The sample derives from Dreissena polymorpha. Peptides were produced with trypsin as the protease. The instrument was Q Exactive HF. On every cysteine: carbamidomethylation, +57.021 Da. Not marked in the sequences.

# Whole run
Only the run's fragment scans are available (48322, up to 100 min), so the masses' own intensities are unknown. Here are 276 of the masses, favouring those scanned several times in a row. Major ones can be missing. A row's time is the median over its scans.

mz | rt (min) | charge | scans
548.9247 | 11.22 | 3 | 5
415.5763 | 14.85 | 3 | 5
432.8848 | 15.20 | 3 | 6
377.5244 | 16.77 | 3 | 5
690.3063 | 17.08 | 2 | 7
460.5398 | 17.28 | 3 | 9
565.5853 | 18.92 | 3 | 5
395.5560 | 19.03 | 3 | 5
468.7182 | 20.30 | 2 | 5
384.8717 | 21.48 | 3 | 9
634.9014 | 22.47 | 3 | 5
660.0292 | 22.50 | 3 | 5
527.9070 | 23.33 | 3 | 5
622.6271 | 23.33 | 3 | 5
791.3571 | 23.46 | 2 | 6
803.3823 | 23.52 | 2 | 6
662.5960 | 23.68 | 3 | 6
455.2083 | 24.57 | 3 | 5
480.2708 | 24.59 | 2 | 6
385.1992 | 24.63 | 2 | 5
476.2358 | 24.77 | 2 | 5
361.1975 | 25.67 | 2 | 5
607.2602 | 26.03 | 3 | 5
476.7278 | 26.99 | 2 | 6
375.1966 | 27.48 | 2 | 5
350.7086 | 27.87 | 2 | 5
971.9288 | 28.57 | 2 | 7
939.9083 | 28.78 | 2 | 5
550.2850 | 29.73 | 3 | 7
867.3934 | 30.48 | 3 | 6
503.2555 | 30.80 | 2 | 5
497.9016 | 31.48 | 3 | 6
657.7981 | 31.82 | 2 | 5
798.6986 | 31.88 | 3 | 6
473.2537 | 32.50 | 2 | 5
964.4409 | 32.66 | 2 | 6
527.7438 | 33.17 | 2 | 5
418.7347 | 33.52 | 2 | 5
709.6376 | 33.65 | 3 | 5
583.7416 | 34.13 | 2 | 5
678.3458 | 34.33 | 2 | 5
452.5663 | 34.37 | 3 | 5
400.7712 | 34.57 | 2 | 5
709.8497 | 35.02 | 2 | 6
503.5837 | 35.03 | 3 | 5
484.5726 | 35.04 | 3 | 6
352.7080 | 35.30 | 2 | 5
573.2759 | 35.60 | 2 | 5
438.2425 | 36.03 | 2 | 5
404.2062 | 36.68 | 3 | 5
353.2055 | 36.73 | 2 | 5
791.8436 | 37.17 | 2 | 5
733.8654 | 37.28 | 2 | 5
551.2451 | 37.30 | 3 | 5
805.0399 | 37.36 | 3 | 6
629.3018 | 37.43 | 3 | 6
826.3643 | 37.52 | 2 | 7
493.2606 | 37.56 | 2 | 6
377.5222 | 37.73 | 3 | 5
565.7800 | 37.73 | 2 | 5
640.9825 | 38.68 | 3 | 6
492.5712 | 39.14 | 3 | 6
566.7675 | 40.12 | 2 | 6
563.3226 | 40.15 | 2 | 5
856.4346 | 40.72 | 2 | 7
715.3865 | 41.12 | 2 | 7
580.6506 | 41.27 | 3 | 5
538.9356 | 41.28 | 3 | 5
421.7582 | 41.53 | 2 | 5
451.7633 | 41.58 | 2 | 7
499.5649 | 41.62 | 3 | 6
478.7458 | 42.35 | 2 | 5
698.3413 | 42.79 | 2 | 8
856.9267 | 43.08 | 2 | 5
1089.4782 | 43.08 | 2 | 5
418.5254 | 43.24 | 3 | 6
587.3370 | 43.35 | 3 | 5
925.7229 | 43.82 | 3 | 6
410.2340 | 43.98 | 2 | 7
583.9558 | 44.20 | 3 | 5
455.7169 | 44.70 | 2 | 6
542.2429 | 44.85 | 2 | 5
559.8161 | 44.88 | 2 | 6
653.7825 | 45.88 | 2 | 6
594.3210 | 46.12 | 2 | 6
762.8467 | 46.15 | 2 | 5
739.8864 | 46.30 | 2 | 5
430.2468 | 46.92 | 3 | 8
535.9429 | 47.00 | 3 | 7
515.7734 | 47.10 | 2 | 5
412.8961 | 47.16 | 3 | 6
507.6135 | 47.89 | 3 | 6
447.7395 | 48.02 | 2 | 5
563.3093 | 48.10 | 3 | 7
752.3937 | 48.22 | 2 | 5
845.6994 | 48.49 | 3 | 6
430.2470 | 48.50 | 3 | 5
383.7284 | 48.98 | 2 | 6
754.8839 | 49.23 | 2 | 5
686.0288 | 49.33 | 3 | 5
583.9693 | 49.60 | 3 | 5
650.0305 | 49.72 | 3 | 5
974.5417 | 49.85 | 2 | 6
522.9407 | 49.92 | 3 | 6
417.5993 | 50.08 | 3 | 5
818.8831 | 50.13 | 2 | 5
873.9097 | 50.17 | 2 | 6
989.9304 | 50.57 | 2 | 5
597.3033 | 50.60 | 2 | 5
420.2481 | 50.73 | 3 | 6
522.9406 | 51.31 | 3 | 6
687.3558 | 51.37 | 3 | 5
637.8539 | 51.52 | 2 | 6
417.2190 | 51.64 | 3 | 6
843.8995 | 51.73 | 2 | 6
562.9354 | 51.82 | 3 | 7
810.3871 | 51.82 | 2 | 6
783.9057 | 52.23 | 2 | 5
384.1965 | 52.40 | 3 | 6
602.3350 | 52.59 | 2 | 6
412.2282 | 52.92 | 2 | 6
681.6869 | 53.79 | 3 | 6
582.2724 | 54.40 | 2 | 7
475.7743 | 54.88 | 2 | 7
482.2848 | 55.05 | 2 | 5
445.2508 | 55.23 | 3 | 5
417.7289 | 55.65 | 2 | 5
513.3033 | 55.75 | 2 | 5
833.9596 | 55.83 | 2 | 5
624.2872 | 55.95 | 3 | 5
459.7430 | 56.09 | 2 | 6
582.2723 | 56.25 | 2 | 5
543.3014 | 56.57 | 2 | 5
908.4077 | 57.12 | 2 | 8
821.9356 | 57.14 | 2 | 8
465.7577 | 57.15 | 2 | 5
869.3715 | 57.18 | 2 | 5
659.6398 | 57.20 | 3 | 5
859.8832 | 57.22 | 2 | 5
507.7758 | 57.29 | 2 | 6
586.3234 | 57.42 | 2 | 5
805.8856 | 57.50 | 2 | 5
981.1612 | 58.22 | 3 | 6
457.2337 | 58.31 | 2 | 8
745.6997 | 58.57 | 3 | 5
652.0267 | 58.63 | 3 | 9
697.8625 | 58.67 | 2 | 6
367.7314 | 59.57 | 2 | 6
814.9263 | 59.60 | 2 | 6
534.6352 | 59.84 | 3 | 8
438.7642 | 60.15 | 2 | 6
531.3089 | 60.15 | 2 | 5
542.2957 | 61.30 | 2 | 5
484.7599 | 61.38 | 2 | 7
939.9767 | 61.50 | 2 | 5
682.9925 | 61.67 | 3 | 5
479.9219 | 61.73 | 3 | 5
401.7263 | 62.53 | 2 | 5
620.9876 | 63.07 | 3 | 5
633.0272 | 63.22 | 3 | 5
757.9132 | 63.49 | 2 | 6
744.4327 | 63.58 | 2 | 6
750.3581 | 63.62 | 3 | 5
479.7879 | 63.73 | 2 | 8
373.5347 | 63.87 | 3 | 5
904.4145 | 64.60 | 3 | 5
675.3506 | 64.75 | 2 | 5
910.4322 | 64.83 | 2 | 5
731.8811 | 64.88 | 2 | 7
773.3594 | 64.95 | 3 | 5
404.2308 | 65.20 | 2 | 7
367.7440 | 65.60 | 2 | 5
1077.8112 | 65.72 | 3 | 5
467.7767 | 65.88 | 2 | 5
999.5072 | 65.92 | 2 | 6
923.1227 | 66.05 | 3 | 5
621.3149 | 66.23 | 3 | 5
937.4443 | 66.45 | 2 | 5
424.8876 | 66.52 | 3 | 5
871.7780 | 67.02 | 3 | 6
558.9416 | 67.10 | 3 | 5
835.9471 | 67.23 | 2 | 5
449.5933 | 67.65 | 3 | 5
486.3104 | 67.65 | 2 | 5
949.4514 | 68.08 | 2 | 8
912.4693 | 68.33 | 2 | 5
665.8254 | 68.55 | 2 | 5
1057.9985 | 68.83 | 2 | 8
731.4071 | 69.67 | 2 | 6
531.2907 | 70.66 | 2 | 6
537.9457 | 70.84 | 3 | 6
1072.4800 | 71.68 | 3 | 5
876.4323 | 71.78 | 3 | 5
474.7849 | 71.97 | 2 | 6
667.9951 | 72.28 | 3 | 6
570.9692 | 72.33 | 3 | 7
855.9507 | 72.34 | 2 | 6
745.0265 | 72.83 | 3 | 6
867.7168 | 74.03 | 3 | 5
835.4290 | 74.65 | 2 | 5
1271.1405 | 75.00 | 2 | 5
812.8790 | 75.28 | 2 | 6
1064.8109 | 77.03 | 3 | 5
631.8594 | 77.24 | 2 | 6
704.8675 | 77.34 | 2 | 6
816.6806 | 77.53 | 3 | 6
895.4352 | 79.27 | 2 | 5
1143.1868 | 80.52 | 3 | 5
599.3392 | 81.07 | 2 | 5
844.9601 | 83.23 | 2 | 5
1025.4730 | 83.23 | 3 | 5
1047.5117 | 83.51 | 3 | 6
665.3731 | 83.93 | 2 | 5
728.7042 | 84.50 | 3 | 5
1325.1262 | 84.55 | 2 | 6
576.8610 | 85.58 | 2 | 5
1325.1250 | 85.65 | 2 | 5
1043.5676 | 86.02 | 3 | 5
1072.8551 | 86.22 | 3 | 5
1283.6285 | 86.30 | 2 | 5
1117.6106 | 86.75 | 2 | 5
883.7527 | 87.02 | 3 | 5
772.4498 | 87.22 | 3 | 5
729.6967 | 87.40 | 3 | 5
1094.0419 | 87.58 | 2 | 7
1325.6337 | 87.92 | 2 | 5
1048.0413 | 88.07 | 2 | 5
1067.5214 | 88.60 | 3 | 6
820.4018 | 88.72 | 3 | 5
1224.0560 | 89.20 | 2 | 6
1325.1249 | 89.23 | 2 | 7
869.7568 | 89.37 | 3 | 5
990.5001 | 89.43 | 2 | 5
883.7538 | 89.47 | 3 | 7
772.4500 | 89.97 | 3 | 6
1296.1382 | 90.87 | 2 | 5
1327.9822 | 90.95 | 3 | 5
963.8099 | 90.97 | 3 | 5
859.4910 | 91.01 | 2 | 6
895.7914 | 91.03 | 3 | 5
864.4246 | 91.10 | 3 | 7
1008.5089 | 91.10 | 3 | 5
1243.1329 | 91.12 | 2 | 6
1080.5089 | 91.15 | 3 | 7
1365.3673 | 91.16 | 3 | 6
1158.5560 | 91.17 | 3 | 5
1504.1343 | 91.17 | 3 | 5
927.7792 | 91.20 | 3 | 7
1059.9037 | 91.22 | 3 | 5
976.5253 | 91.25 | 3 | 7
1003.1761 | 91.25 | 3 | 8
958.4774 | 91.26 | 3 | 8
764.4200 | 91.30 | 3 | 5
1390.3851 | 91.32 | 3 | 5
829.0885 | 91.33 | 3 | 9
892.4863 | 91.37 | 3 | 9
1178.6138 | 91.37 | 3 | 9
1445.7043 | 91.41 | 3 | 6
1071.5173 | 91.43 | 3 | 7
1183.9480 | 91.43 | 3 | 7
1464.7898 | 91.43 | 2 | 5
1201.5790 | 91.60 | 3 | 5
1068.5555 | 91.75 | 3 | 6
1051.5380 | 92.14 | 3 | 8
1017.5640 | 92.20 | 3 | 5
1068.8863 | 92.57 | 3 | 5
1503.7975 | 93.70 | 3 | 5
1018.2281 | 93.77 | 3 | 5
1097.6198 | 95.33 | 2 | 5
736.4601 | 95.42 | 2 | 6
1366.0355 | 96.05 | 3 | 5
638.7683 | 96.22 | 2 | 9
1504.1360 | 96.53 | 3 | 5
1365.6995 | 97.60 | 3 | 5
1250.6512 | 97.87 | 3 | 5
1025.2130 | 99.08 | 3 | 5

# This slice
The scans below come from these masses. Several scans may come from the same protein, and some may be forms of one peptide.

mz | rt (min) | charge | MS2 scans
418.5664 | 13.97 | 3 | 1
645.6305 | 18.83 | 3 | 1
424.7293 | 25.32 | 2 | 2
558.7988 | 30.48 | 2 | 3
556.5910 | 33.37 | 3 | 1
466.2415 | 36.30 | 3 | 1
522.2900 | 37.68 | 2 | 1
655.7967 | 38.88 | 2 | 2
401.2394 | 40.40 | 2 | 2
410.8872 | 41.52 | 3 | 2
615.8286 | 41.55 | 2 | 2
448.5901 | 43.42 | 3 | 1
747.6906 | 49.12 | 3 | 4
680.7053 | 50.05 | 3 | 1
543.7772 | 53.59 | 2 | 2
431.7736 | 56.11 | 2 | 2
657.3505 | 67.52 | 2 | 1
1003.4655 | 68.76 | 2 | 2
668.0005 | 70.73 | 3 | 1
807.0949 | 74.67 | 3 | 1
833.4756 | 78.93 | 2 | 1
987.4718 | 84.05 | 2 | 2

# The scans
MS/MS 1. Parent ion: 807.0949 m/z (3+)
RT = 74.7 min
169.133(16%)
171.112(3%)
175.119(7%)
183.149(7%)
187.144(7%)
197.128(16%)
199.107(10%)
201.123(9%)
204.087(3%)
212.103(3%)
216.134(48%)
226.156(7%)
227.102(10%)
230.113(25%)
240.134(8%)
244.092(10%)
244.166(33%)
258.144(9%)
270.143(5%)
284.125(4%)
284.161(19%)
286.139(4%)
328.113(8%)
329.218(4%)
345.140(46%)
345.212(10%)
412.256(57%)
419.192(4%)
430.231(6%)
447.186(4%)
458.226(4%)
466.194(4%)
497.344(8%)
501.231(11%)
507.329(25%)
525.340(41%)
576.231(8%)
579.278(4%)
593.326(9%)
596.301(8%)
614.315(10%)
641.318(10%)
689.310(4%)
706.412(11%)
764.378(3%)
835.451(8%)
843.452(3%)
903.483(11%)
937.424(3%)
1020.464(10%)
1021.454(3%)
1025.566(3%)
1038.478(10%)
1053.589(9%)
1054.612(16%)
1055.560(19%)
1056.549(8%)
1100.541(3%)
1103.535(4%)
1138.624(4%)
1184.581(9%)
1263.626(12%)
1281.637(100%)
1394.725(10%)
Ion assignments:
y2+: 244.166
y3+: 345.212
y5+: 593.326
y6+: 706.412
y7+: 835.451
y9+: 1055.560
y10+: 1184.581
y11+: 1281.637
y11++: 641.318
y12+: 1394.725
y16++: 903.483
b3+: 258.144
b5+: 501.231
b6+: 614.315
b10+: 1025.566
b11+: 1138.624
y2-H2O+: 226.156
y11-H2O+: 1263.626
b3-H2O+: 240.134
b6-H2O+: 596.301
internal PEG: 284.125
internal PVS: 284.161
internal SKI: 329.218
internal TQD: 345.140
internal PVSK: 412.256
internal PEGY: 447.186
internal TQDI: 458.226
internal PVSKI: 525.340
internal PEGYE: 576.231
internal PEGYEL: 689.310
Peptide: GVTQDIPVSKIPEGYELTFTPK
Match confidence: confident, 99%
Other candidates: none in contention

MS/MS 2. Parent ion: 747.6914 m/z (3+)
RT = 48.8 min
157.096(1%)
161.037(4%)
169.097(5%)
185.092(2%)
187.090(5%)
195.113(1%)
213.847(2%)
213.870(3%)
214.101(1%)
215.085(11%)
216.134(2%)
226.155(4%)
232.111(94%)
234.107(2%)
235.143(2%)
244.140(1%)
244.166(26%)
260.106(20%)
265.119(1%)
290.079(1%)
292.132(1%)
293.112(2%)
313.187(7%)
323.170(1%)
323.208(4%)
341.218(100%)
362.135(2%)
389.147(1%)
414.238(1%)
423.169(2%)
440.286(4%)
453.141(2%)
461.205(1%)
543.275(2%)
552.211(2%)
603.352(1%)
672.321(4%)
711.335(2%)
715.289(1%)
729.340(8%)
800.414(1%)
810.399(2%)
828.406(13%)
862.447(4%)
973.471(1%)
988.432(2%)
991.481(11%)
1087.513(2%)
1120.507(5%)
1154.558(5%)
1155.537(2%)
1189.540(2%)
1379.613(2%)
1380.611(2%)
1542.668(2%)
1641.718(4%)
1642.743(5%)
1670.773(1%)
Ion assignments:
y2+: 244.166
y3+: 341.218
y4+: 440.286
y5+: 603.352
y7+: 862.447
y8+: 991.481
y9+: 1154.558
b2+: 260.106
b9+: 988.432
b10+: 1087.513
b12+: 1379.613
y2-H2O+: 226.155
y3-H2O+: 323.208
y8-H2O+: 973.471
y12-H2O++: 711.335
a2+: 232.111
internal GV: 157.096
internal PS: 185.092
internal PP: 195.113
internal SK: 216.134
internal YE-CO: 265.119
internal EC: 290.079
internal YE: 293.112
internal PSK: 313.187
internal ECV: 389.147
internal PSKT: 414.238
internal CVY: 423.169
internal YEC: 453.141
internal PSKTE: 543.275
internal VYEC: 552.211
internal PSKTEE: 672.321
b12+ M+1: 1380.611
Peptide: CVPSKTEEGVYECVYVPPK
Match confidence: confident, 99%
Other candidates: none in contention

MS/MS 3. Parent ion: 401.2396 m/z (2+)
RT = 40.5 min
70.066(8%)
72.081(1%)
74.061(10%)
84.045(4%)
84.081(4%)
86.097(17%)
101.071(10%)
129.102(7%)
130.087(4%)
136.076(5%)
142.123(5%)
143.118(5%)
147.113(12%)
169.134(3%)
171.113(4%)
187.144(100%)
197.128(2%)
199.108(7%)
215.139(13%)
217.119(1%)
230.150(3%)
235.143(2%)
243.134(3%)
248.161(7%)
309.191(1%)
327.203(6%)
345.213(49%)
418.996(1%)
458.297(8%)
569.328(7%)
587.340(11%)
Ion assignments:
y1+: 147.113
y2+: 248.161
y3+: 345.213
y4+: 458.297
y5+: 587.340
b2+: 215.139
y1-H2O+: 129.102
y1-NH3+: 130.087
y2-H2O+: 230.150
y3-H2O+: 327.203
y5-H2O+: 569.328
b2-H2O+: 197.128
a1+: 74.061
a2+: 187.144
internal PT-CO: 171.113
internal PT: 199.108
internal IE: 243.134
Imm-P: 70.066
Imm-E-H2O: 84.045
Imm-K-NH3: 84.081
Imm-L/I: 86.097
Peptide: TIELPTK
Match confidence: confident, 99%
Other candidates: none in contention

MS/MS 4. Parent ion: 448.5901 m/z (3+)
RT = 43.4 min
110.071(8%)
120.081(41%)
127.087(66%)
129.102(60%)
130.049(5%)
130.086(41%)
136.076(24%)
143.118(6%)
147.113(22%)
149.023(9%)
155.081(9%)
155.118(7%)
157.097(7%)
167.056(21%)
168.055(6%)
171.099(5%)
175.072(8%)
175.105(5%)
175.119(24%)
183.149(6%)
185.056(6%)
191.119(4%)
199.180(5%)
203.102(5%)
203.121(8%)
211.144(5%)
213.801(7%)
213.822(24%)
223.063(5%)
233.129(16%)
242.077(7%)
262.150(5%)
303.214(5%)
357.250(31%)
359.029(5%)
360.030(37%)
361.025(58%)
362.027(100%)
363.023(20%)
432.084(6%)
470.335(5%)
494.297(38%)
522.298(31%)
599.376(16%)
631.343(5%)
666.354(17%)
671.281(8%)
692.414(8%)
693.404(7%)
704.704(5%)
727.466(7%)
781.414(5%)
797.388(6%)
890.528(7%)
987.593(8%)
Ion assignments:
y1+: 147.113
y3+: 357.250
y4+: 470.335
y5+: 599.376
y6+: 727.466
y7+: 890.528
y8+: 987.593
y8++: 494.297
b2+: 155.081
y1-H2O+: 129.102
y1-NH3+: 130.086
a2+: 127.087
internal PYKEL: 631.343
Imm-Y: 136.076
Peptide: GPTTPYKELPLK
Match confidence: confident, 99%
Other candidates: none in contention

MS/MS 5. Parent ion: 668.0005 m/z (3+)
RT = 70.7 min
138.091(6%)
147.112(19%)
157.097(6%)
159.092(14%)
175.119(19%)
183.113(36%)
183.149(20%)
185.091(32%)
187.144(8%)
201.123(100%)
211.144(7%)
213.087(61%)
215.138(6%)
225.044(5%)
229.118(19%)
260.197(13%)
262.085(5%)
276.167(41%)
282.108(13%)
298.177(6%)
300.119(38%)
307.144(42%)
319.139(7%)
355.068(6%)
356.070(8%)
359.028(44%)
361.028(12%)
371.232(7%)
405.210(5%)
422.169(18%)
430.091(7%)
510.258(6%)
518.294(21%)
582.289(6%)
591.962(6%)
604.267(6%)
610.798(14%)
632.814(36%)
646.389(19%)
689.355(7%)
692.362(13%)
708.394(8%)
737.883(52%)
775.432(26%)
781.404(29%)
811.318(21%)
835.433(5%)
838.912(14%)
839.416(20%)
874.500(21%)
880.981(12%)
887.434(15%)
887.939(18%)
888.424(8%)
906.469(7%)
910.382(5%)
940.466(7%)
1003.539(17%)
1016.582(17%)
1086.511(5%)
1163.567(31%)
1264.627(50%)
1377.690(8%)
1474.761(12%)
Ion assignments:
y1+: 175.119
y2+: 276.167
y3+: 405.210
y4+: 518.294
y5+: 646.389
y6+: 775.432
y7+: 874.500
y8+: 1003.539
y9+: 1163.567
y9++: 582.289
y10+: 1264.627
y10++: 632.814
y11+: 1377.690
y11++: 689.355
y12+: 1474.761
y12++: 737.883
y13++: 781.404
y14++: 838.912
y15++: 887.434
y15+++: 591.962
b2+: 229.118
b8+: 839.416
a2+: 201.123
a3+: 298.177
internal SP-CO: 157.097
internal PI-CO: 183.149
internal SP: 185.091
internal IT-CO: 187.144
internal PI: 211.144
internal PD: 213.087
internal IT: 215.138
internal TC: 262.085
internal PDS-H2O: 282.108
internal PDS: 300.119
internal EKL: 371.232
internal PDSPI: 510.258
y15++ M+1: 887.939
Peptide: EVPDSPITCEVEKLETR
Match confidence: confident, 99%
Other candidates: none in contention

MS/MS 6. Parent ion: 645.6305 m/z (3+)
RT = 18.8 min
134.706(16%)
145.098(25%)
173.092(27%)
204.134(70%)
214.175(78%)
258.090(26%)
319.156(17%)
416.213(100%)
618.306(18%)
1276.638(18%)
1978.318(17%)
Ion assignments:
y2+: 204.134
y3+: 319.156
y4+: 416.213
y6+: 618.306
y12+: 1276.638
b2+: 173.092
a2+: 145.098
internal PC: 258.090
Peptide: ATGNEDAPCKTTATTPDGK
Match confidence: fairly confident, 90%
Other candidates: none in contention

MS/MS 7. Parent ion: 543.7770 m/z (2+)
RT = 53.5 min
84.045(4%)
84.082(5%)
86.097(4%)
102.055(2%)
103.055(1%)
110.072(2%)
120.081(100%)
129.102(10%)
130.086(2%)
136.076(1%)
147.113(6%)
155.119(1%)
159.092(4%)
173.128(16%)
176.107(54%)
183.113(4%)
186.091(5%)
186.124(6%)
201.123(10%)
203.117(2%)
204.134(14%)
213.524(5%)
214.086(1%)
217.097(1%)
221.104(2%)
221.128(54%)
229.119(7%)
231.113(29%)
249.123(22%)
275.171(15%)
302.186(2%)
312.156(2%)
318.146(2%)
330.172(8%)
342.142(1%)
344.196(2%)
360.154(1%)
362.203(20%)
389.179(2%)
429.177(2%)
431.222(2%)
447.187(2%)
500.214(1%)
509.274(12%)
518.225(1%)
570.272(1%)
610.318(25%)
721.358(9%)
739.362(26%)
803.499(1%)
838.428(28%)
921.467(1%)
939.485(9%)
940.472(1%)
Ion assignments:
y1+: 147.113
y2+: 204.134
y3+: 275.171
y4+: 362.203
y5+: 509.274
y6+: 610.318
y7+: 739.362
y8+: 838.428
y9+: 939.485
b2+: 249.123
y1-H2O+: 129.102
y1-NH3+: 130.086
y2-H2O+: 186.124
y4-H2O+: 344.196
y7-H2O+: 721.358
y9-H2O+: 921.467
b2-H2O+: 231.113
a2+: 221.128
internal TV-CO: 173.128
internal TV-H2O: 183.113
internal TV: 201.123
internal VE: 229.119
Imm-E-H2O: 84.045
Imm-K-NH3: 84.082
Imm-E: 102.055
Imm-F: 120.081
Peptide: FTVETFSAGK
Match confidence: confident, 99%
Other candidates: none in contention

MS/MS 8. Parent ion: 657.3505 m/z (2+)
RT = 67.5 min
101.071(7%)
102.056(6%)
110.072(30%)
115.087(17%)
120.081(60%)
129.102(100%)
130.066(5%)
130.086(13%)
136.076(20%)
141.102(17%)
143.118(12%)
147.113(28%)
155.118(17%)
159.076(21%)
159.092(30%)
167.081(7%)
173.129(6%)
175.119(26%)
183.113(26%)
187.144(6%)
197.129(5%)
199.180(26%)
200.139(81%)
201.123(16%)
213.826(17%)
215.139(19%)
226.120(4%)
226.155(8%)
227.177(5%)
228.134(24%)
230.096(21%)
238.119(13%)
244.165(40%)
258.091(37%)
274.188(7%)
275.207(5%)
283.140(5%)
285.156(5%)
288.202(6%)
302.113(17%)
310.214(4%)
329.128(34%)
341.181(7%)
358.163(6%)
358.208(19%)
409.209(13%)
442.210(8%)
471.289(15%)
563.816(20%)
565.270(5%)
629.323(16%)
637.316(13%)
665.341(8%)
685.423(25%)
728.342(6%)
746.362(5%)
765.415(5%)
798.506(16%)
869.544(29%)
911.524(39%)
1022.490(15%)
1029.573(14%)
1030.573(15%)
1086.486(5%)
Ion assignments:
y1+: 147.113
y2+: 244.165
y3+: 358.208
y4+: 471.289
y6+: 685.423
y7+: 798.506
y8+: 869.544
y9+: 1029.573
y10++: 563.816
y1-H2O+: 129.102
y1-NH3+: 130.086
y2-H2O+: 226.155
y3-NH3+: 341.181
a2+: 159.076
internal APC: 329.128
internal PCAI: 442.210
y9+ M+1: 1030.573
Peptide: DAPCAITILNPK isolated at M+1
Match confidence: confident, 99%
Other candidates: none in contention

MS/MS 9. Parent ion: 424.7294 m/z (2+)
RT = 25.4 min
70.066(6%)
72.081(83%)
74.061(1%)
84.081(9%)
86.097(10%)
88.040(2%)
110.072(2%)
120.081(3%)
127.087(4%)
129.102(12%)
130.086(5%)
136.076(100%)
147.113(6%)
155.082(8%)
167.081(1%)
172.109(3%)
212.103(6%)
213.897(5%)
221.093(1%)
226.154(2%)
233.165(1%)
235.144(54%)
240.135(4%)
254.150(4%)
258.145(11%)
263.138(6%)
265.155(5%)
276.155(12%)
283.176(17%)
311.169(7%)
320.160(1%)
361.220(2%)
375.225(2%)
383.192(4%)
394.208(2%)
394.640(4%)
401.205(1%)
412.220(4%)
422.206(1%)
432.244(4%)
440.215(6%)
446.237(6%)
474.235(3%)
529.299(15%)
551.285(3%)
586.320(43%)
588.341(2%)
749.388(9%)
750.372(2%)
Ion assignments:
y1+: 147.113
y2+: 276.155
y3+: 375.225
y4+: 432.244
y5+: 529.299
y5++: 265.155
y6+: 586.320
y7+: 749.388
b2+: 263.138
b3+: 320.160
b5+: 474.235
y1-H2O+: 129.102
y1-NH3+: 130.086
y2-H2O+: 258.145
a2+: 235.144
a5+: 446.237
internal GP-CO: 127.087
internal GP: 155.082
internal GPG: 212.103
internal YG: 221.093
internal PGV: 254.150
internal GPGV: 311.169
internal PGVE: 383.192
Imm-P: 70.066
Imm-V: 72.081
Imm-K-NH3: 84.081
Imm-Y: 136.076
Peptide: VYGPGVEK
Match confidence: confident, 99%
Other candidates: none in contention

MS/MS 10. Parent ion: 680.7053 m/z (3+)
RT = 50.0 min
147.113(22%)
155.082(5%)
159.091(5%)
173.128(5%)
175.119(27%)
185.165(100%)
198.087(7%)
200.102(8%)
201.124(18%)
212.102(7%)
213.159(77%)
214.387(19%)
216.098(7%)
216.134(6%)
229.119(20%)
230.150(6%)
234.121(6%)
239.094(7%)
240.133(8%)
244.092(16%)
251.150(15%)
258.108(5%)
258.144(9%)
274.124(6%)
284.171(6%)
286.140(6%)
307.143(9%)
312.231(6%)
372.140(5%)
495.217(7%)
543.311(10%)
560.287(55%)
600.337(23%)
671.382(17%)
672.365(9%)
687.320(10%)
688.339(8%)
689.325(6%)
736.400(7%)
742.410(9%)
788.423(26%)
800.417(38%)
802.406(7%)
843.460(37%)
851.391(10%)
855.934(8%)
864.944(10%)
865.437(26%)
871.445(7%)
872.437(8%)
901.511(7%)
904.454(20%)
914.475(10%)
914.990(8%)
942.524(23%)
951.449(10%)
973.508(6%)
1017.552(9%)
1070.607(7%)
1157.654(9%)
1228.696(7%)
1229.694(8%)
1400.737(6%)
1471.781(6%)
Ion assignments:
y1+: 147.113
y5+: 543.311
y6+: 600.337
y7+: 671.382
y8+: 742.410
y9+: 843.460
y10+: 942.524
y11+: 1070.607
y12+: 1157.654
y13+: 1228.696
y14++: 672.365
y15+: 1400.737
y16+: 1471.781
y16++: 736.400
y18++: 800.417
y19++: 864.944
y20++: 914.475
b2+: 213.159
b3+: 312.231
y2-H2O+: 258.144
y19-H2O++: 855.934
b10-H2O+: 865.437
a2+: 185.165
internal GP: 155.082
internal VT-CO: 173.128
internal GAA: 200.102
internal VT: 201.124
internal GPG: 212.102
internal SK: 216.134
internal VE: 229.119
internal AGD: 244.092
internal EGA: 258.108
internal VEG: 286.140
y13+ M+1: 1229.694
Peptide: VLVEGAAGDASKVTAAGPGLEK
Match confidence: confident, 99%
Other candidates: none in contention

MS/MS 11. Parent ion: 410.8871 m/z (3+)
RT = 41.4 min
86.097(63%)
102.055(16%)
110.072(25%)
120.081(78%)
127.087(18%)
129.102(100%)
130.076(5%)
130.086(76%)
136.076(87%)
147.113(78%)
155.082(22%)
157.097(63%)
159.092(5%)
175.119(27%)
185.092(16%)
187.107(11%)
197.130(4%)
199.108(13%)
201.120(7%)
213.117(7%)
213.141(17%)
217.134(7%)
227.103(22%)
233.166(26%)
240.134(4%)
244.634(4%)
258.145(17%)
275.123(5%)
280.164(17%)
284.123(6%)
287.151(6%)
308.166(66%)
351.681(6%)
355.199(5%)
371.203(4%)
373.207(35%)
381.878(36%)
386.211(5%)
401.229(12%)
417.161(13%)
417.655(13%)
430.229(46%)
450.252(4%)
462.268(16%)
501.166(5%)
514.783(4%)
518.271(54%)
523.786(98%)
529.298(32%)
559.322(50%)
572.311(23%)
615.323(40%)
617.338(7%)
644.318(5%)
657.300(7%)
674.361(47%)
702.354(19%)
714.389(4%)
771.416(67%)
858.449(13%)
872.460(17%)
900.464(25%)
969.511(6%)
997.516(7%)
Ion assignments:
y1+: 147.113
y3+: 373.207
y3++: 187.107
y4+: 430.229
y5+: 529.298
y6+: 644.318
y8++: 450.252
y9++: 523.786
y10++: 572.311
y10+++: 381.878
b2+: 185.092
b4++: 244.634
b6+: 702.354
b6++: 351.681
b8+: 858.449
y1-H2O+: 129.102
y1-NH3+: 130.086
y2-H2O+: 258.145
y3-H2O+: 355.199
y9-H2O++: 514.783
a2+: 157.097
a6+: 674.361
internal GPE: 284.123
internal RVD: 371.203
internal PFR: 401.229
internal FRVD: 518.271
internal PFRVD: 615.323
internal PFRVDV: 714.389
Imm-E: 102.055
Imm-F: 120.081
Peptide: SPFRVDVGPEK
Match confidence: confident, 99%
Other candidates: none in contention

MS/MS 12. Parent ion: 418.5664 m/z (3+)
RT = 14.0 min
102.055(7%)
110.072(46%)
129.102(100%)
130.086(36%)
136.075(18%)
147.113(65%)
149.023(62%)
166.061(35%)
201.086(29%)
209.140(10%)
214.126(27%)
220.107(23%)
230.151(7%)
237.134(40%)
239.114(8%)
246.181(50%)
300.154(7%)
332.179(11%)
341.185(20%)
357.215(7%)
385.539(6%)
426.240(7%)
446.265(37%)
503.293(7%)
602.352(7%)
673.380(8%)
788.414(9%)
Ion assignments:
y1+: 147.113
y2+: 246.181
y4+: 446.265
y6+: 602.352
y8+: 788.414
b2+: 237.134
y1-H2O+: 129.102
y1-NH3+: 130.086
y3-H2O+: 357.215
a2+: 209.140
internal AE: 201.086
internal TK: 230.151
internal HT: 239.114
internal VAE: 300.154
Imm-E: 102.055
Imm-H: 110.072
Peptide: VHTKDAGVAEVK
Match confidence: confident, 99%
Other candidates: none in contention

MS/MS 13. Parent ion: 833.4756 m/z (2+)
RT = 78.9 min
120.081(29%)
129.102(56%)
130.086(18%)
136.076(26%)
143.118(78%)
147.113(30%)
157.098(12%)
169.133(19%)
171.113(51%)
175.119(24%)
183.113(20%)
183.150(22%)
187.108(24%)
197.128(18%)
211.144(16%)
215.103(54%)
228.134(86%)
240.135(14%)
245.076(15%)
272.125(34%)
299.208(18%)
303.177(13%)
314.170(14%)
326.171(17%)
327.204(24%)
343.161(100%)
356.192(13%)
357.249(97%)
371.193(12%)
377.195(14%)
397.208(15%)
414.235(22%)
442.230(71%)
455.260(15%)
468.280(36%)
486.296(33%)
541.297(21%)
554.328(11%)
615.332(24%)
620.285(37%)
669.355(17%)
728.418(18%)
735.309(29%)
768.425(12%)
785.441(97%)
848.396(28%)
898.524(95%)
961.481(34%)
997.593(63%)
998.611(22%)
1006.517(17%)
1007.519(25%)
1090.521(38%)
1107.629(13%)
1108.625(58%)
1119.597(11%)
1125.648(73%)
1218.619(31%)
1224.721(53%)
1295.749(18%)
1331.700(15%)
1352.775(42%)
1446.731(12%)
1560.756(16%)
Ion assignments:
y1+: 147.113
y3+: 357.249
y4+: 486.296
y5+: 615.332
y6+: 728.418
y7+: 785.441
y8+: 898.524
y9+: 997.593
y10+: 1125.648
y11+: 1224.721
y12+: 1295.749
y13+: 1352.775
b2+: 215.103
b3+: 314.170
b4+: 371.193
b5+: 442.230
b6+: 541.297
b7+: 669.355
b8+: 768.425
y1-H2O+: 129.102
y1-NH3+: 130.086
y4-H2O+: 468.280
y10-H2O+: 1107.629
y10-NH3+: 1108.625
y10-H2O++: 554.328
a2+: 187.108
a5+: 414.235
internal AV-CO: 143.118
internal VG: 157.098
internal AV: 171.113
internal PI-CO: 183.150
internal PI: 211.144
internal VQ: 228.134
internal DVG: 272.125
internal VQV: 327.204
internal DVGA: 343.161
internal GAVQ: 356.192
Peptide: VDVGAVQVLGLEEPIK
Match confidence: confident, 99%
Other candidates: none in contention

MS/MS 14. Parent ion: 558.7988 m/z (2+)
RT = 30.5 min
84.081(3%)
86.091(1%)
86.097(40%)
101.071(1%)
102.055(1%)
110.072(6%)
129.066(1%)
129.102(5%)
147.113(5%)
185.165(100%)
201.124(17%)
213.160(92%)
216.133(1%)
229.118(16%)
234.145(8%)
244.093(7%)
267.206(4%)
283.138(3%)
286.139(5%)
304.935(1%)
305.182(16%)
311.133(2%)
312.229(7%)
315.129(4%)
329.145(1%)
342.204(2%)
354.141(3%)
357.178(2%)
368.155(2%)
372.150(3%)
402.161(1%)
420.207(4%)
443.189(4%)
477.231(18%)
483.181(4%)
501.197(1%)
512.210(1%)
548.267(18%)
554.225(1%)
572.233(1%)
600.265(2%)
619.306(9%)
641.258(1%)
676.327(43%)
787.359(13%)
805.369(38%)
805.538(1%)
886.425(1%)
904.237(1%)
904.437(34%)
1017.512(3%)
Relative to scan 10, the neutral mass is about 923.51 Da lighter. Recurring here: that scan's b2+, b3+ and y1+. Shifted by that mass: scan 10's y12+ to 234.145 (y2+ here), y13+ to 305.182 (y3+ here), y15+ to 477.231 (y5+ here), y16+ to 548.267 (y6+ here).
Ion assignments:
y1+: 147.113
y2+: 234.145
y3+: 305.182
y4+: 420.207
y5+: 477.231
y6+: 548.267
y7+: 619.306
y8+: 676.327
y9+: 805.369
y10+: 904.437
y11+: 1017.512
b2+: 213.160
b3+: 312.229
y1-H2O+: 129.102
y2-H2O+: 216.133
y9-H2O+: 787.359
y10-H2O+: 886.425
a2+: 185.165
internal GA-CO: 101.071
internal GA: 129.066
internal VE-CO: 201.124
internal VE: 229.118
internal AGD: 244.093
internal VEG: 286.139
internal AAGD: 315.129
internal EGAA: 329.145
internal LVE: 342.204
internal VEGA: 357.178
Imm-K-NH3: 84.081
Imm-L/I: 86.097
Imm-E: 102.055
Peptide: VLVEGAAGDASK
Match confidence: confident, 99%
Other candidates: none in contention

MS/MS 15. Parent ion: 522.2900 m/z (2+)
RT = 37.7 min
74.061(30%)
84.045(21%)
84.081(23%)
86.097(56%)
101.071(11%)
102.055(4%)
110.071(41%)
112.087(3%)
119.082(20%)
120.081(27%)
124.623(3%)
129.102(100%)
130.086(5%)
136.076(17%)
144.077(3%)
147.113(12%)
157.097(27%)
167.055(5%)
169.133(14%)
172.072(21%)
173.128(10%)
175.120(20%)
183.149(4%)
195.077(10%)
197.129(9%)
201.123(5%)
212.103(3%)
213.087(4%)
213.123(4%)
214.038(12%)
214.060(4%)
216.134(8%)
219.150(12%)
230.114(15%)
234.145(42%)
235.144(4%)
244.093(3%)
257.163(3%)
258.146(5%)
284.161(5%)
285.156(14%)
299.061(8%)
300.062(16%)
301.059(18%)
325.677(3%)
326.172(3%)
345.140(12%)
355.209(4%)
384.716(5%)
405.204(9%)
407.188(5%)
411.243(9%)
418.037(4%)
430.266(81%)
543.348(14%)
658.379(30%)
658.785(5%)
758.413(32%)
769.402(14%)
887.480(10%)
Ion assignments:
y1+: 147.113
y2+: 234.145
y4+: 430.266
y5+: 543.348
y6+: 658.379
y8+: 887.480
b2+: 157.097
b3+: 258.146
y1-NH3+: 130.086
y2-H2O+: 216.134
y7-NH3+: 769.402
y7-H2O++: 384.716
a2+: 129.102
internal PV-CO: 169.133
internal VT-CO: 173.128
internal PV: 197.129
internal VT: 201.123
internal TQ-H2O: 212.103
internal TQ: 230.114
internal QD: 244.093
internal PVS: 284.161
internal DIP: 326.172
internal TQD: 345.140
Imm-T: 74.061
Imm-Q-NH3: 84.045
Imm-K-NH3: 84.081
Imm-L/I: 86.097
Imm-Q: 101.071
Peptide: GVTQDIPVSK
Match confidence: confident, 99%
Other candidates: none in contention

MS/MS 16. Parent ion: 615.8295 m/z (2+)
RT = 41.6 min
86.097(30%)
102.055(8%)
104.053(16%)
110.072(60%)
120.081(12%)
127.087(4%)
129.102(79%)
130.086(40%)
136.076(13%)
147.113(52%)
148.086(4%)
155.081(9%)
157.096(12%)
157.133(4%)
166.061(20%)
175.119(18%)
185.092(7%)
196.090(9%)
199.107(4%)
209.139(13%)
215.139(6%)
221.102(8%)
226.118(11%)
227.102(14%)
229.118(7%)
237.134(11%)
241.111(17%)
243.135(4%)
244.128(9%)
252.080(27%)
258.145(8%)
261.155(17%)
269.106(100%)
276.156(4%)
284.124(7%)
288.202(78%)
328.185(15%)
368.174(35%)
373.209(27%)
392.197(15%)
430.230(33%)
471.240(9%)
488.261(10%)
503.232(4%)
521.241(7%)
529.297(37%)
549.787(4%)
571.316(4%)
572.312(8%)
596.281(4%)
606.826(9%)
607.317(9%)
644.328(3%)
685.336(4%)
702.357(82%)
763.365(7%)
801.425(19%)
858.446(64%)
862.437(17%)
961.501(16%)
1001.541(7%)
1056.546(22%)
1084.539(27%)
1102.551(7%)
The same neutral mass as scan 11, at another charge and at about the same time. Recurring here: scan 11's b6+, b8+, y1+, y3+, y4+, y5+, y6+ and y10++.
Ion assignments:
y1+: 147.113
y2+: 276.156
y3+: 373.209
y4+: 430.230
y5+: 529.297
y6+: 644.328
y10++: 572.312
b2+: 185.092
b4+: 488.261
b6+: 702.357
b7+: 801.425
b8+: 858.446
b10+: 1084.539
y1-H2O+: 129.102
y1-NH3+: 130.086
y2-H2O+: 258.145
b4-NH3+: 471.240
b6-NH3+: 685.336
a2+: 157.096
a10+: 1056.546
parent-H2O++: 606.826
parent-NH3++: 607.317
internal GPE: 284.124
Imm-E: 102.055
Imm-F: 120.081
Peptide: SPFRVDVGPEK
Match confidence: confident, 99%
Other candidates: none in contention
Probably co-isolated: MHVVEIEMNK/2 at m/z 615.31, with y2+ 261.155, b2+ 269.106, b3+ 368.174, y3+ 392.197, y4+ 521.241, b5+ 596.281, y6+ 763.365, y7+ 862.437, y8+ 961.501

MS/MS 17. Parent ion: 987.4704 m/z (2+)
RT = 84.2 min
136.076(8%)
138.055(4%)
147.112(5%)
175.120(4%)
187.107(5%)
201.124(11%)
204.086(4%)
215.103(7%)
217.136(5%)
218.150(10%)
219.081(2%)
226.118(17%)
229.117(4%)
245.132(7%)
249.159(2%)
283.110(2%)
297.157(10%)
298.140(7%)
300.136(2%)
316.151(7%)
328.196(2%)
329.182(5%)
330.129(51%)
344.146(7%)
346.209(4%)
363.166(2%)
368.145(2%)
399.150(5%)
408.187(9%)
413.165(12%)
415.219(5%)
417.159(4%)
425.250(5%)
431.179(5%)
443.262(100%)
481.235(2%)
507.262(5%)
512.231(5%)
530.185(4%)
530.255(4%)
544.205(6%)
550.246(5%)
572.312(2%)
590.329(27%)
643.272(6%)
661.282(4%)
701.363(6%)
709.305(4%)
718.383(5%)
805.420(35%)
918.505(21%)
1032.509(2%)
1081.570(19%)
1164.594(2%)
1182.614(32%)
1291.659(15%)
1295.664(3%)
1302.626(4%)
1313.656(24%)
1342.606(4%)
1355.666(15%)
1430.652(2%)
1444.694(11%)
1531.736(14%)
Ion assignments:
y1+: 147.112
y2+: 218.150
y3+: 346.209
y4+: 443.262
y5+: 590.329
y6+: 718.383
y7+: 805.420
y8+: 918.505
y9+: 1081.570
y10+: 1182.614
y11+: 1313.656
y12+: 1444.694
y13+: 1531.736
b2+: 215.103
b3+: 330.129
b6+: 661.282
y2-NH3+: 201.124
y3-H2O+: 328.196
y3-NH3+: 329.182
y4-H2O+: 425.250
y6-NH3+: 701.363
y10-H2O+: 1164.594
b5-H2O+: 512.231
b6-H2O+: 643.272
a2+: 187.107
internal SM: 219.081
internal PQ: 226.118
internal DL: 229.117
internal PQA: 297.157
internal DLS-H2O: 298.140
internal DLS: 316.151
internal DDL: 344.146
internal SQF: 363.166
internal DDLS: 431.179
Imm-Y: 136.076
Peptide: VDDLSMMTYLSQFPQAK
Match confidence: confident, 99%
Other candidates: none in contention

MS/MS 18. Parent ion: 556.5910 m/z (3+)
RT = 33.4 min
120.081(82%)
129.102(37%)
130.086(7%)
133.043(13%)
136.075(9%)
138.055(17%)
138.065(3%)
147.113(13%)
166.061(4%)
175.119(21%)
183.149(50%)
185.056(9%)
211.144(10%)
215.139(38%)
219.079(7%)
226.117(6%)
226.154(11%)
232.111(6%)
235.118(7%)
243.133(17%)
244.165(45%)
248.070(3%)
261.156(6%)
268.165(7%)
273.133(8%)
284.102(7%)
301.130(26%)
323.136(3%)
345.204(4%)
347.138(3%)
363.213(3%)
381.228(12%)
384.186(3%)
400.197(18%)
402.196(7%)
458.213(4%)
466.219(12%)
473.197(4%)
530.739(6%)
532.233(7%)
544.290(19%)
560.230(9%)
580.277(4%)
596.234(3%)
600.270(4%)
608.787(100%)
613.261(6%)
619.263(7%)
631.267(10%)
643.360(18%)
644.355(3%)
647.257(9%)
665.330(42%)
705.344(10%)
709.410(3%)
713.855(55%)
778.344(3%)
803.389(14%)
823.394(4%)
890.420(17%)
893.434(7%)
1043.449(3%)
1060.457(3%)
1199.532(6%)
Ion assignments:
y1+: 147.113
y2+: 244.165
y3+: 381.228
y4+: 544.290
y5+: 643.360
y6+: 803.389
y6++: 402.196
y7+: 890.420
b4+: 473.197
b6+: 631.267
b7+: 778.344
y1-H2O+: 129.102
y1-NH3+: 130.086
y2-H2O+: 226.154
y3-H2O+: 363.213
b6-H2O+: 613.261
internal SCV: 347.138
internal VYH: 400.197
internal CVYH: 560.230
Imm-F: 120.081
Imm-C(cam): 133.043
Imm-Y: 136.075
Peptide: DNKDGTFSCVYHPK
Match confidence: fairly confident, 90%
Other candidates: none in contention

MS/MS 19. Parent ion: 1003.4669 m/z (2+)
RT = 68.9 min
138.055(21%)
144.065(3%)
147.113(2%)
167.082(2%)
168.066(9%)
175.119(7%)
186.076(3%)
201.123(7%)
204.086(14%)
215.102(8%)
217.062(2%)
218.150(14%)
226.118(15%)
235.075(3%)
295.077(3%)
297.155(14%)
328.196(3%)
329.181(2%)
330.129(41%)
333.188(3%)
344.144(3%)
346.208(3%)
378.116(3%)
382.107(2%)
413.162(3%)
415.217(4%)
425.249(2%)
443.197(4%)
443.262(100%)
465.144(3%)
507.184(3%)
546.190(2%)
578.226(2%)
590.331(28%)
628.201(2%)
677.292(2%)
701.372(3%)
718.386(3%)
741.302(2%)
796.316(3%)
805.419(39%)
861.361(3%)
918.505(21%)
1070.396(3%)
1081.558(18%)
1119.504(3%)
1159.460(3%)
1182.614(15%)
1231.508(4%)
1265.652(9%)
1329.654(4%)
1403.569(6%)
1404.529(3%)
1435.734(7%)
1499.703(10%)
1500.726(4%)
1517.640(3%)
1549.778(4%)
Against scan 17, this peptide measures about 31.99 Da heavier. Recurring here: scan 17's y3+, y4+, y5+, y6+, y7+, y8+, y9+ and y10+.
Ion assignments:
y1+: 147.113
y2+: 218.150
y3+: 346.208
y4+: 443.262
y5+: 590.331
y6+: 718.386
y7+: 805.419
y8+: 918.505
y9+: 1081.558
y10+: 1182.614
y11+: 1329.654
b2+: 215.102
b3+: 330.129
y2-NH3+: 201.123
y3-H2O+: 328.196
y3-NH3+: 329.181
y4-H2O+: 425.249
y6-NH3+: 701.372
y11-CH4SO+: 1265.652
b8-CH4SO+: 861.361
internal SM[Oxidation]-H2O: 217.062
internal PQ: 226.118
internal SM[Oxidation]: 235.075
internal M[Oxidation]M[Oxidation]: 295.077
internal PQA: 297.155
internal DDL: 344.144
internal SM[Oxidation]M[Oxidation]: 382.107
Peptide: VDDLSM[Oxidation]M[Oxidation]TYLSQFPQAK
Match confidence: confident, 99%
Other candidates: none in contention

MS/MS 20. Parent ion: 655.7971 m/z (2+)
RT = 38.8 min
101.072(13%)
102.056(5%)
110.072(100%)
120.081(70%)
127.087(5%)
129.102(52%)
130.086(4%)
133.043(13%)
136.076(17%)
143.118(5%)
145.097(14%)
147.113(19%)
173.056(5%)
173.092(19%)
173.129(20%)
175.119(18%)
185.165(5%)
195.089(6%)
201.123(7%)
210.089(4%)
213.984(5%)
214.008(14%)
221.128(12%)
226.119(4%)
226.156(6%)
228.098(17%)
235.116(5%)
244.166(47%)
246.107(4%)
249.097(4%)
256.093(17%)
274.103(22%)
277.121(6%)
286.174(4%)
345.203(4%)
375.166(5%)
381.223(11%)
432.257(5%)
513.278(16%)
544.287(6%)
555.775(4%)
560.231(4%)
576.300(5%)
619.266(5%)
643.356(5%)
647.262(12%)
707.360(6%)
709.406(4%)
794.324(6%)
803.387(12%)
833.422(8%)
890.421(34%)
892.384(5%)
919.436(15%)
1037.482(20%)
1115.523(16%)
Compared with scan 18, the neutral mass is about 357.17 Da lighter. Recurring here: scan 18's y1+, y2+, y3+, y4+, y5+, y6+ and y7+. Shifted by that mass: scan 18's b6+ to 274.103 (b3+ here).
Ion assignments:
y1+: 147.113
y2+: 244.166
y3+: 381.223
y4+: 544.287
y5+: 643.356
y6+: 803.387
y7+: 890.421
y8+: 1037.482
b2+: 173.056
b3+: 274.103
y1-H2O+: 129.102
y1-NH3+: 130.086
y2-H2O+: 226.156
b3-H2O+: 256.093
a3+: 246.107
internal CVYH: 560.231
Imm-H: 110.072
Imm-F: 120.081
Imm-C(cam): 133.043
Imm-Y: 136.076
Peptide: DGTFSCVYHPK
Match confidence: confident, 99%
Other candidates: none in contention

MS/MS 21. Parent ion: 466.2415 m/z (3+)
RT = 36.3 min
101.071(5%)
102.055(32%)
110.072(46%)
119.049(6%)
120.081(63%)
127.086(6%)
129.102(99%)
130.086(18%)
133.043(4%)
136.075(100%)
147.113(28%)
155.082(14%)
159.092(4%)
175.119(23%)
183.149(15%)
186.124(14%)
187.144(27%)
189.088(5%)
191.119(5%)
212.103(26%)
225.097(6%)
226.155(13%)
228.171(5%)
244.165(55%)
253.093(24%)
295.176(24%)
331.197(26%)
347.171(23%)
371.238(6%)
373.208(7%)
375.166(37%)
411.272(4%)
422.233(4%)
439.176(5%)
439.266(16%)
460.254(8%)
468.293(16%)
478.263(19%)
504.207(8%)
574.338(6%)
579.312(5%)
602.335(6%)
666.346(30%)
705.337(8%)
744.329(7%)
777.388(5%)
Ion assignments:
y1+: 147.113
y2+: 244.165
y3+: 331.197
y4+: 478.263
y5+: 579.312
y6+: 666.346
b2+: 228.171
b5+: 439.266
b6+: 602.335
y1-H2O+: 129.102
y1-NH3+: 130.086
y2-H2O+: 226.155
y4-H2O+: 460.254
a5+: 411.272
a6+: 574.338
internal PG-CO: 127.086
internal PG: 155.082
internal ST: 189.088
internal PGG: 212.103
internal PGGY: 375.166
internal PGGYE: 504.207
Imm-E: 102.055
Imm-F: 120.081
Imm-Y: 136.075
Peptide: KVPGGYESTFSPK
Match confidence: confident, 99%
Other candidates: none in contention

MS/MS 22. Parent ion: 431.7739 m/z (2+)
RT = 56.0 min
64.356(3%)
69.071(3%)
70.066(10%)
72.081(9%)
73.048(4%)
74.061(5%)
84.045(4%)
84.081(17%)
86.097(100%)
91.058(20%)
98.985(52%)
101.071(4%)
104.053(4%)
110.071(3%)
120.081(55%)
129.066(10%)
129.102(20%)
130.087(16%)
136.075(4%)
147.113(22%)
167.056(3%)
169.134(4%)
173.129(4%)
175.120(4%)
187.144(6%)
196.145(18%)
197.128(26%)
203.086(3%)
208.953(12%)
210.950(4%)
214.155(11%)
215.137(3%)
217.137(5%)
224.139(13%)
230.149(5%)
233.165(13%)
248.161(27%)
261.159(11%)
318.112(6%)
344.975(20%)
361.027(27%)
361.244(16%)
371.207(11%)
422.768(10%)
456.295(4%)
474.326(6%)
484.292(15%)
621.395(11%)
Ion assignments:
y1+: 147.113
y2+: 248.161
y3+: 361.244
y4+: 474.326
y5+: 621.395
y1-H2O+: 129.102
y1-NH3+: 130.087
y2-H2O+: 230.149
b2-H2O+: 224.139
b3-H2O+: 371.207
b4-H2O+: 484.292
a1+: 101.071
a2+: 214.155
parent-H2O++: 422.768
internal IT-CO: 187.144
internal IT-H2O: 197.128
internal IT: 215.137
internal IF-CO: 233.165
internal IF: 261.159
Imm-T: 74.061
Imm-Q-NH3: 84.045
Imm-K-NH3: 84.081
Imm-L/I: 86.097
Imm-F: 120.081
Peptide: QIFIITK
Match confidence: fairly confident, 95%
Other candidates: none in contention

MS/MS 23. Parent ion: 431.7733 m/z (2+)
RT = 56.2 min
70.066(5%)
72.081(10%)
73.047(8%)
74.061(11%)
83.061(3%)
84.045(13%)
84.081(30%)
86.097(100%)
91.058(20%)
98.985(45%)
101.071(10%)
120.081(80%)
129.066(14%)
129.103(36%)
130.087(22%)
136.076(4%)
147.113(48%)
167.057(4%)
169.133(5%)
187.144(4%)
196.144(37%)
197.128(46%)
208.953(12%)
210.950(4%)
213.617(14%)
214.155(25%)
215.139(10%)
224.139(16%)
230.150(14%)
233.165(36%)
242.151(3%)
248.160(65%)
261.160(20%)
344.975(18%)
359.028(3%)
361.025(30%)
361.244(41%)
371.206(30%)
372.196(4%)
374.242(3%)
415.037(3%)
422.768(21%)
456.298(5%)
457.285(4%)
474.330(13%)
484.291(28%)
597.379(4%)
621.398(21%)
The same precursor as scan 22 and at about the same time. The peaks in common include scan 22's y1+, y2+, y3+, y4+ and y5+.
Ion assignments:
y1+: 147.113
y2+: 248.160
y3+: 361.244
y4+: 474.330
y5+: 621.398
b2+: 242.151
y1-H2O+: 129.103
y1-NH3+: 130.087
y2-H2O+: 230.150
b2-H2O+: 224.139
b3-H2O+: 371.206
b3-NH3+: 372.196
b4-H2O+: 484.291
b5-H2O+: 597.379
a1+: 101.071
a2+: 214.155
parent-H2O++: 422.768
internal IT-CO: 187.144
internal IT-H2O: 197.128
internal IT: 215.139
internal IF-CO: 233.165
internal IF: 261.160
internal IFI: 374.242
Imm-T: 74.061
Imm-Q-NH3: 84.045
Imm-K-NH3: 84.081
Imm-L/I: 86.097
Imm-F: 120.081
Peptide: QIFIITK
Match confidence: fairly confident, 90%
Other candidates: none in contention

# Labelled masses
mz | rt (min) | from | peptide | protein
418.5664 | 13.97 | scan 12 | VHTKDAGVAEVK | Uncharacterized protein (A0A9D4JN80)
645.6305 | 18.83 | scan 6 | ATGNEDAPCKTTATTPDGK | Uncharacterized protein (A0A9D4JN80)
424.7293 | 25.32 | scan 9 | VYGPGVEK | Uncharacterized protein (A0A9D4JN80)
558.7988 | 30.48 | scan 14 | VLVEGAAGDASK | Uncharacterized protein (A0A9D4JN80)
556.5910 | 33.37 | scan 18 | DNKDGTFSCVYHPK | Uncharacterized protein (A0A9D4JN80)
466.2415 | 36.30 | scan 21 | KVPGGYESTFSPK | Uncharacterized protein (A0A9D4JN80)
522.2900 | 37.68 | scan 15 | GVTQDIPVSK | Uncharacterized protein (A0A9D4JN80)
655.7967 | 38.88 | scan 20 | DGTFSCVYHPK | Uncharacterized protein (A0A9D4JN80)
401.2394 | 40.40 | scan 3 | TIELPTK | Uncharacterized protein (A0A9D4JN80)
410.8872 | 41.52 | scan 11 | SPFRVDVGPEK | Uncharacterized protein (A0A9D4JN80)
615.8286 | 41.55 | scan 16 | SPFRVDVGPEK | Uncharacterized protein (A0A9D4JN80)
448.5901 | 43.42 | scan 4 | GPTTPYKELPLK | Uncharacterized protein (A0A9D4JN80)
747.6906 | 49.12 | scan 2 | CVPSKTEEGVYECVYVPPK | Uncharacterized protein (A0A9D4JN80)
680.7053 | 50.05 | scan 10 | VLVEGAAGDASKVTAAGPGLEK | Uncharacterized protein (A0A9D4JN80)
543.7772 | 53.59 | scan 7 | FTVETFSAGK | Uncharacterized protein (A0A9D4JN80)
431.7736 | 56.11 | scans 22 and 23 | QIFIITK | Uncharacterized protein (A0A9D4JN80)
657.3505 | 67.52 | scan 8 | DAPCAITILNPK isolated at M+1 | Uncharacterized protein (A0A9D4JN80)
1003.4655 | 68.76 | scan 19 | VDDLSM[Oxidation]M[Oxidation]TYLSQFPQAK | Uncharacterized protein (A0A9D4JN80)
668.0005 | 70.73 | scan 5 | EVPDSPITCEVEKLETR | Uncharacterized protein (A0A9D4JN80)
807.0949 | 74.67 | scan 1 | GVTQDIPVSKIPEGYELTFTPK | Uncharacterized protein (A0A9D4JN80)
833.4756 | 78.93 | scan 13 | VDVGAVQVLGLEEPIK | Uncharacterized protein (A0A9D4JN80)
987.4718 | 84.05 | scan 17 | VDDLSMMTYLSQFPQAK | Uncharacterized protein (A0A9D4JN80)

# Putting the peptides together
- Scans 1, 2, 3, 4, 5, 6, 7, 8, 9, 10, 11, 12, 13, 14, 15, 16, 17, 18, 19, 20, 21, 22 and 23: 20 peptides of Uncharacterized protein (DPMN_118122, A0A9D4JN80). These scans cover residues 25-41, 77-86, 145-166, 279-290, 305-323, 341-351, 500-513, 549-556, 870-881, 1194-1215, 1422-1438, 1647-1653, 1749-1767, 1775-1787, 1858-1869, 2053-2059 and 2196-2211 of its 3838 residues.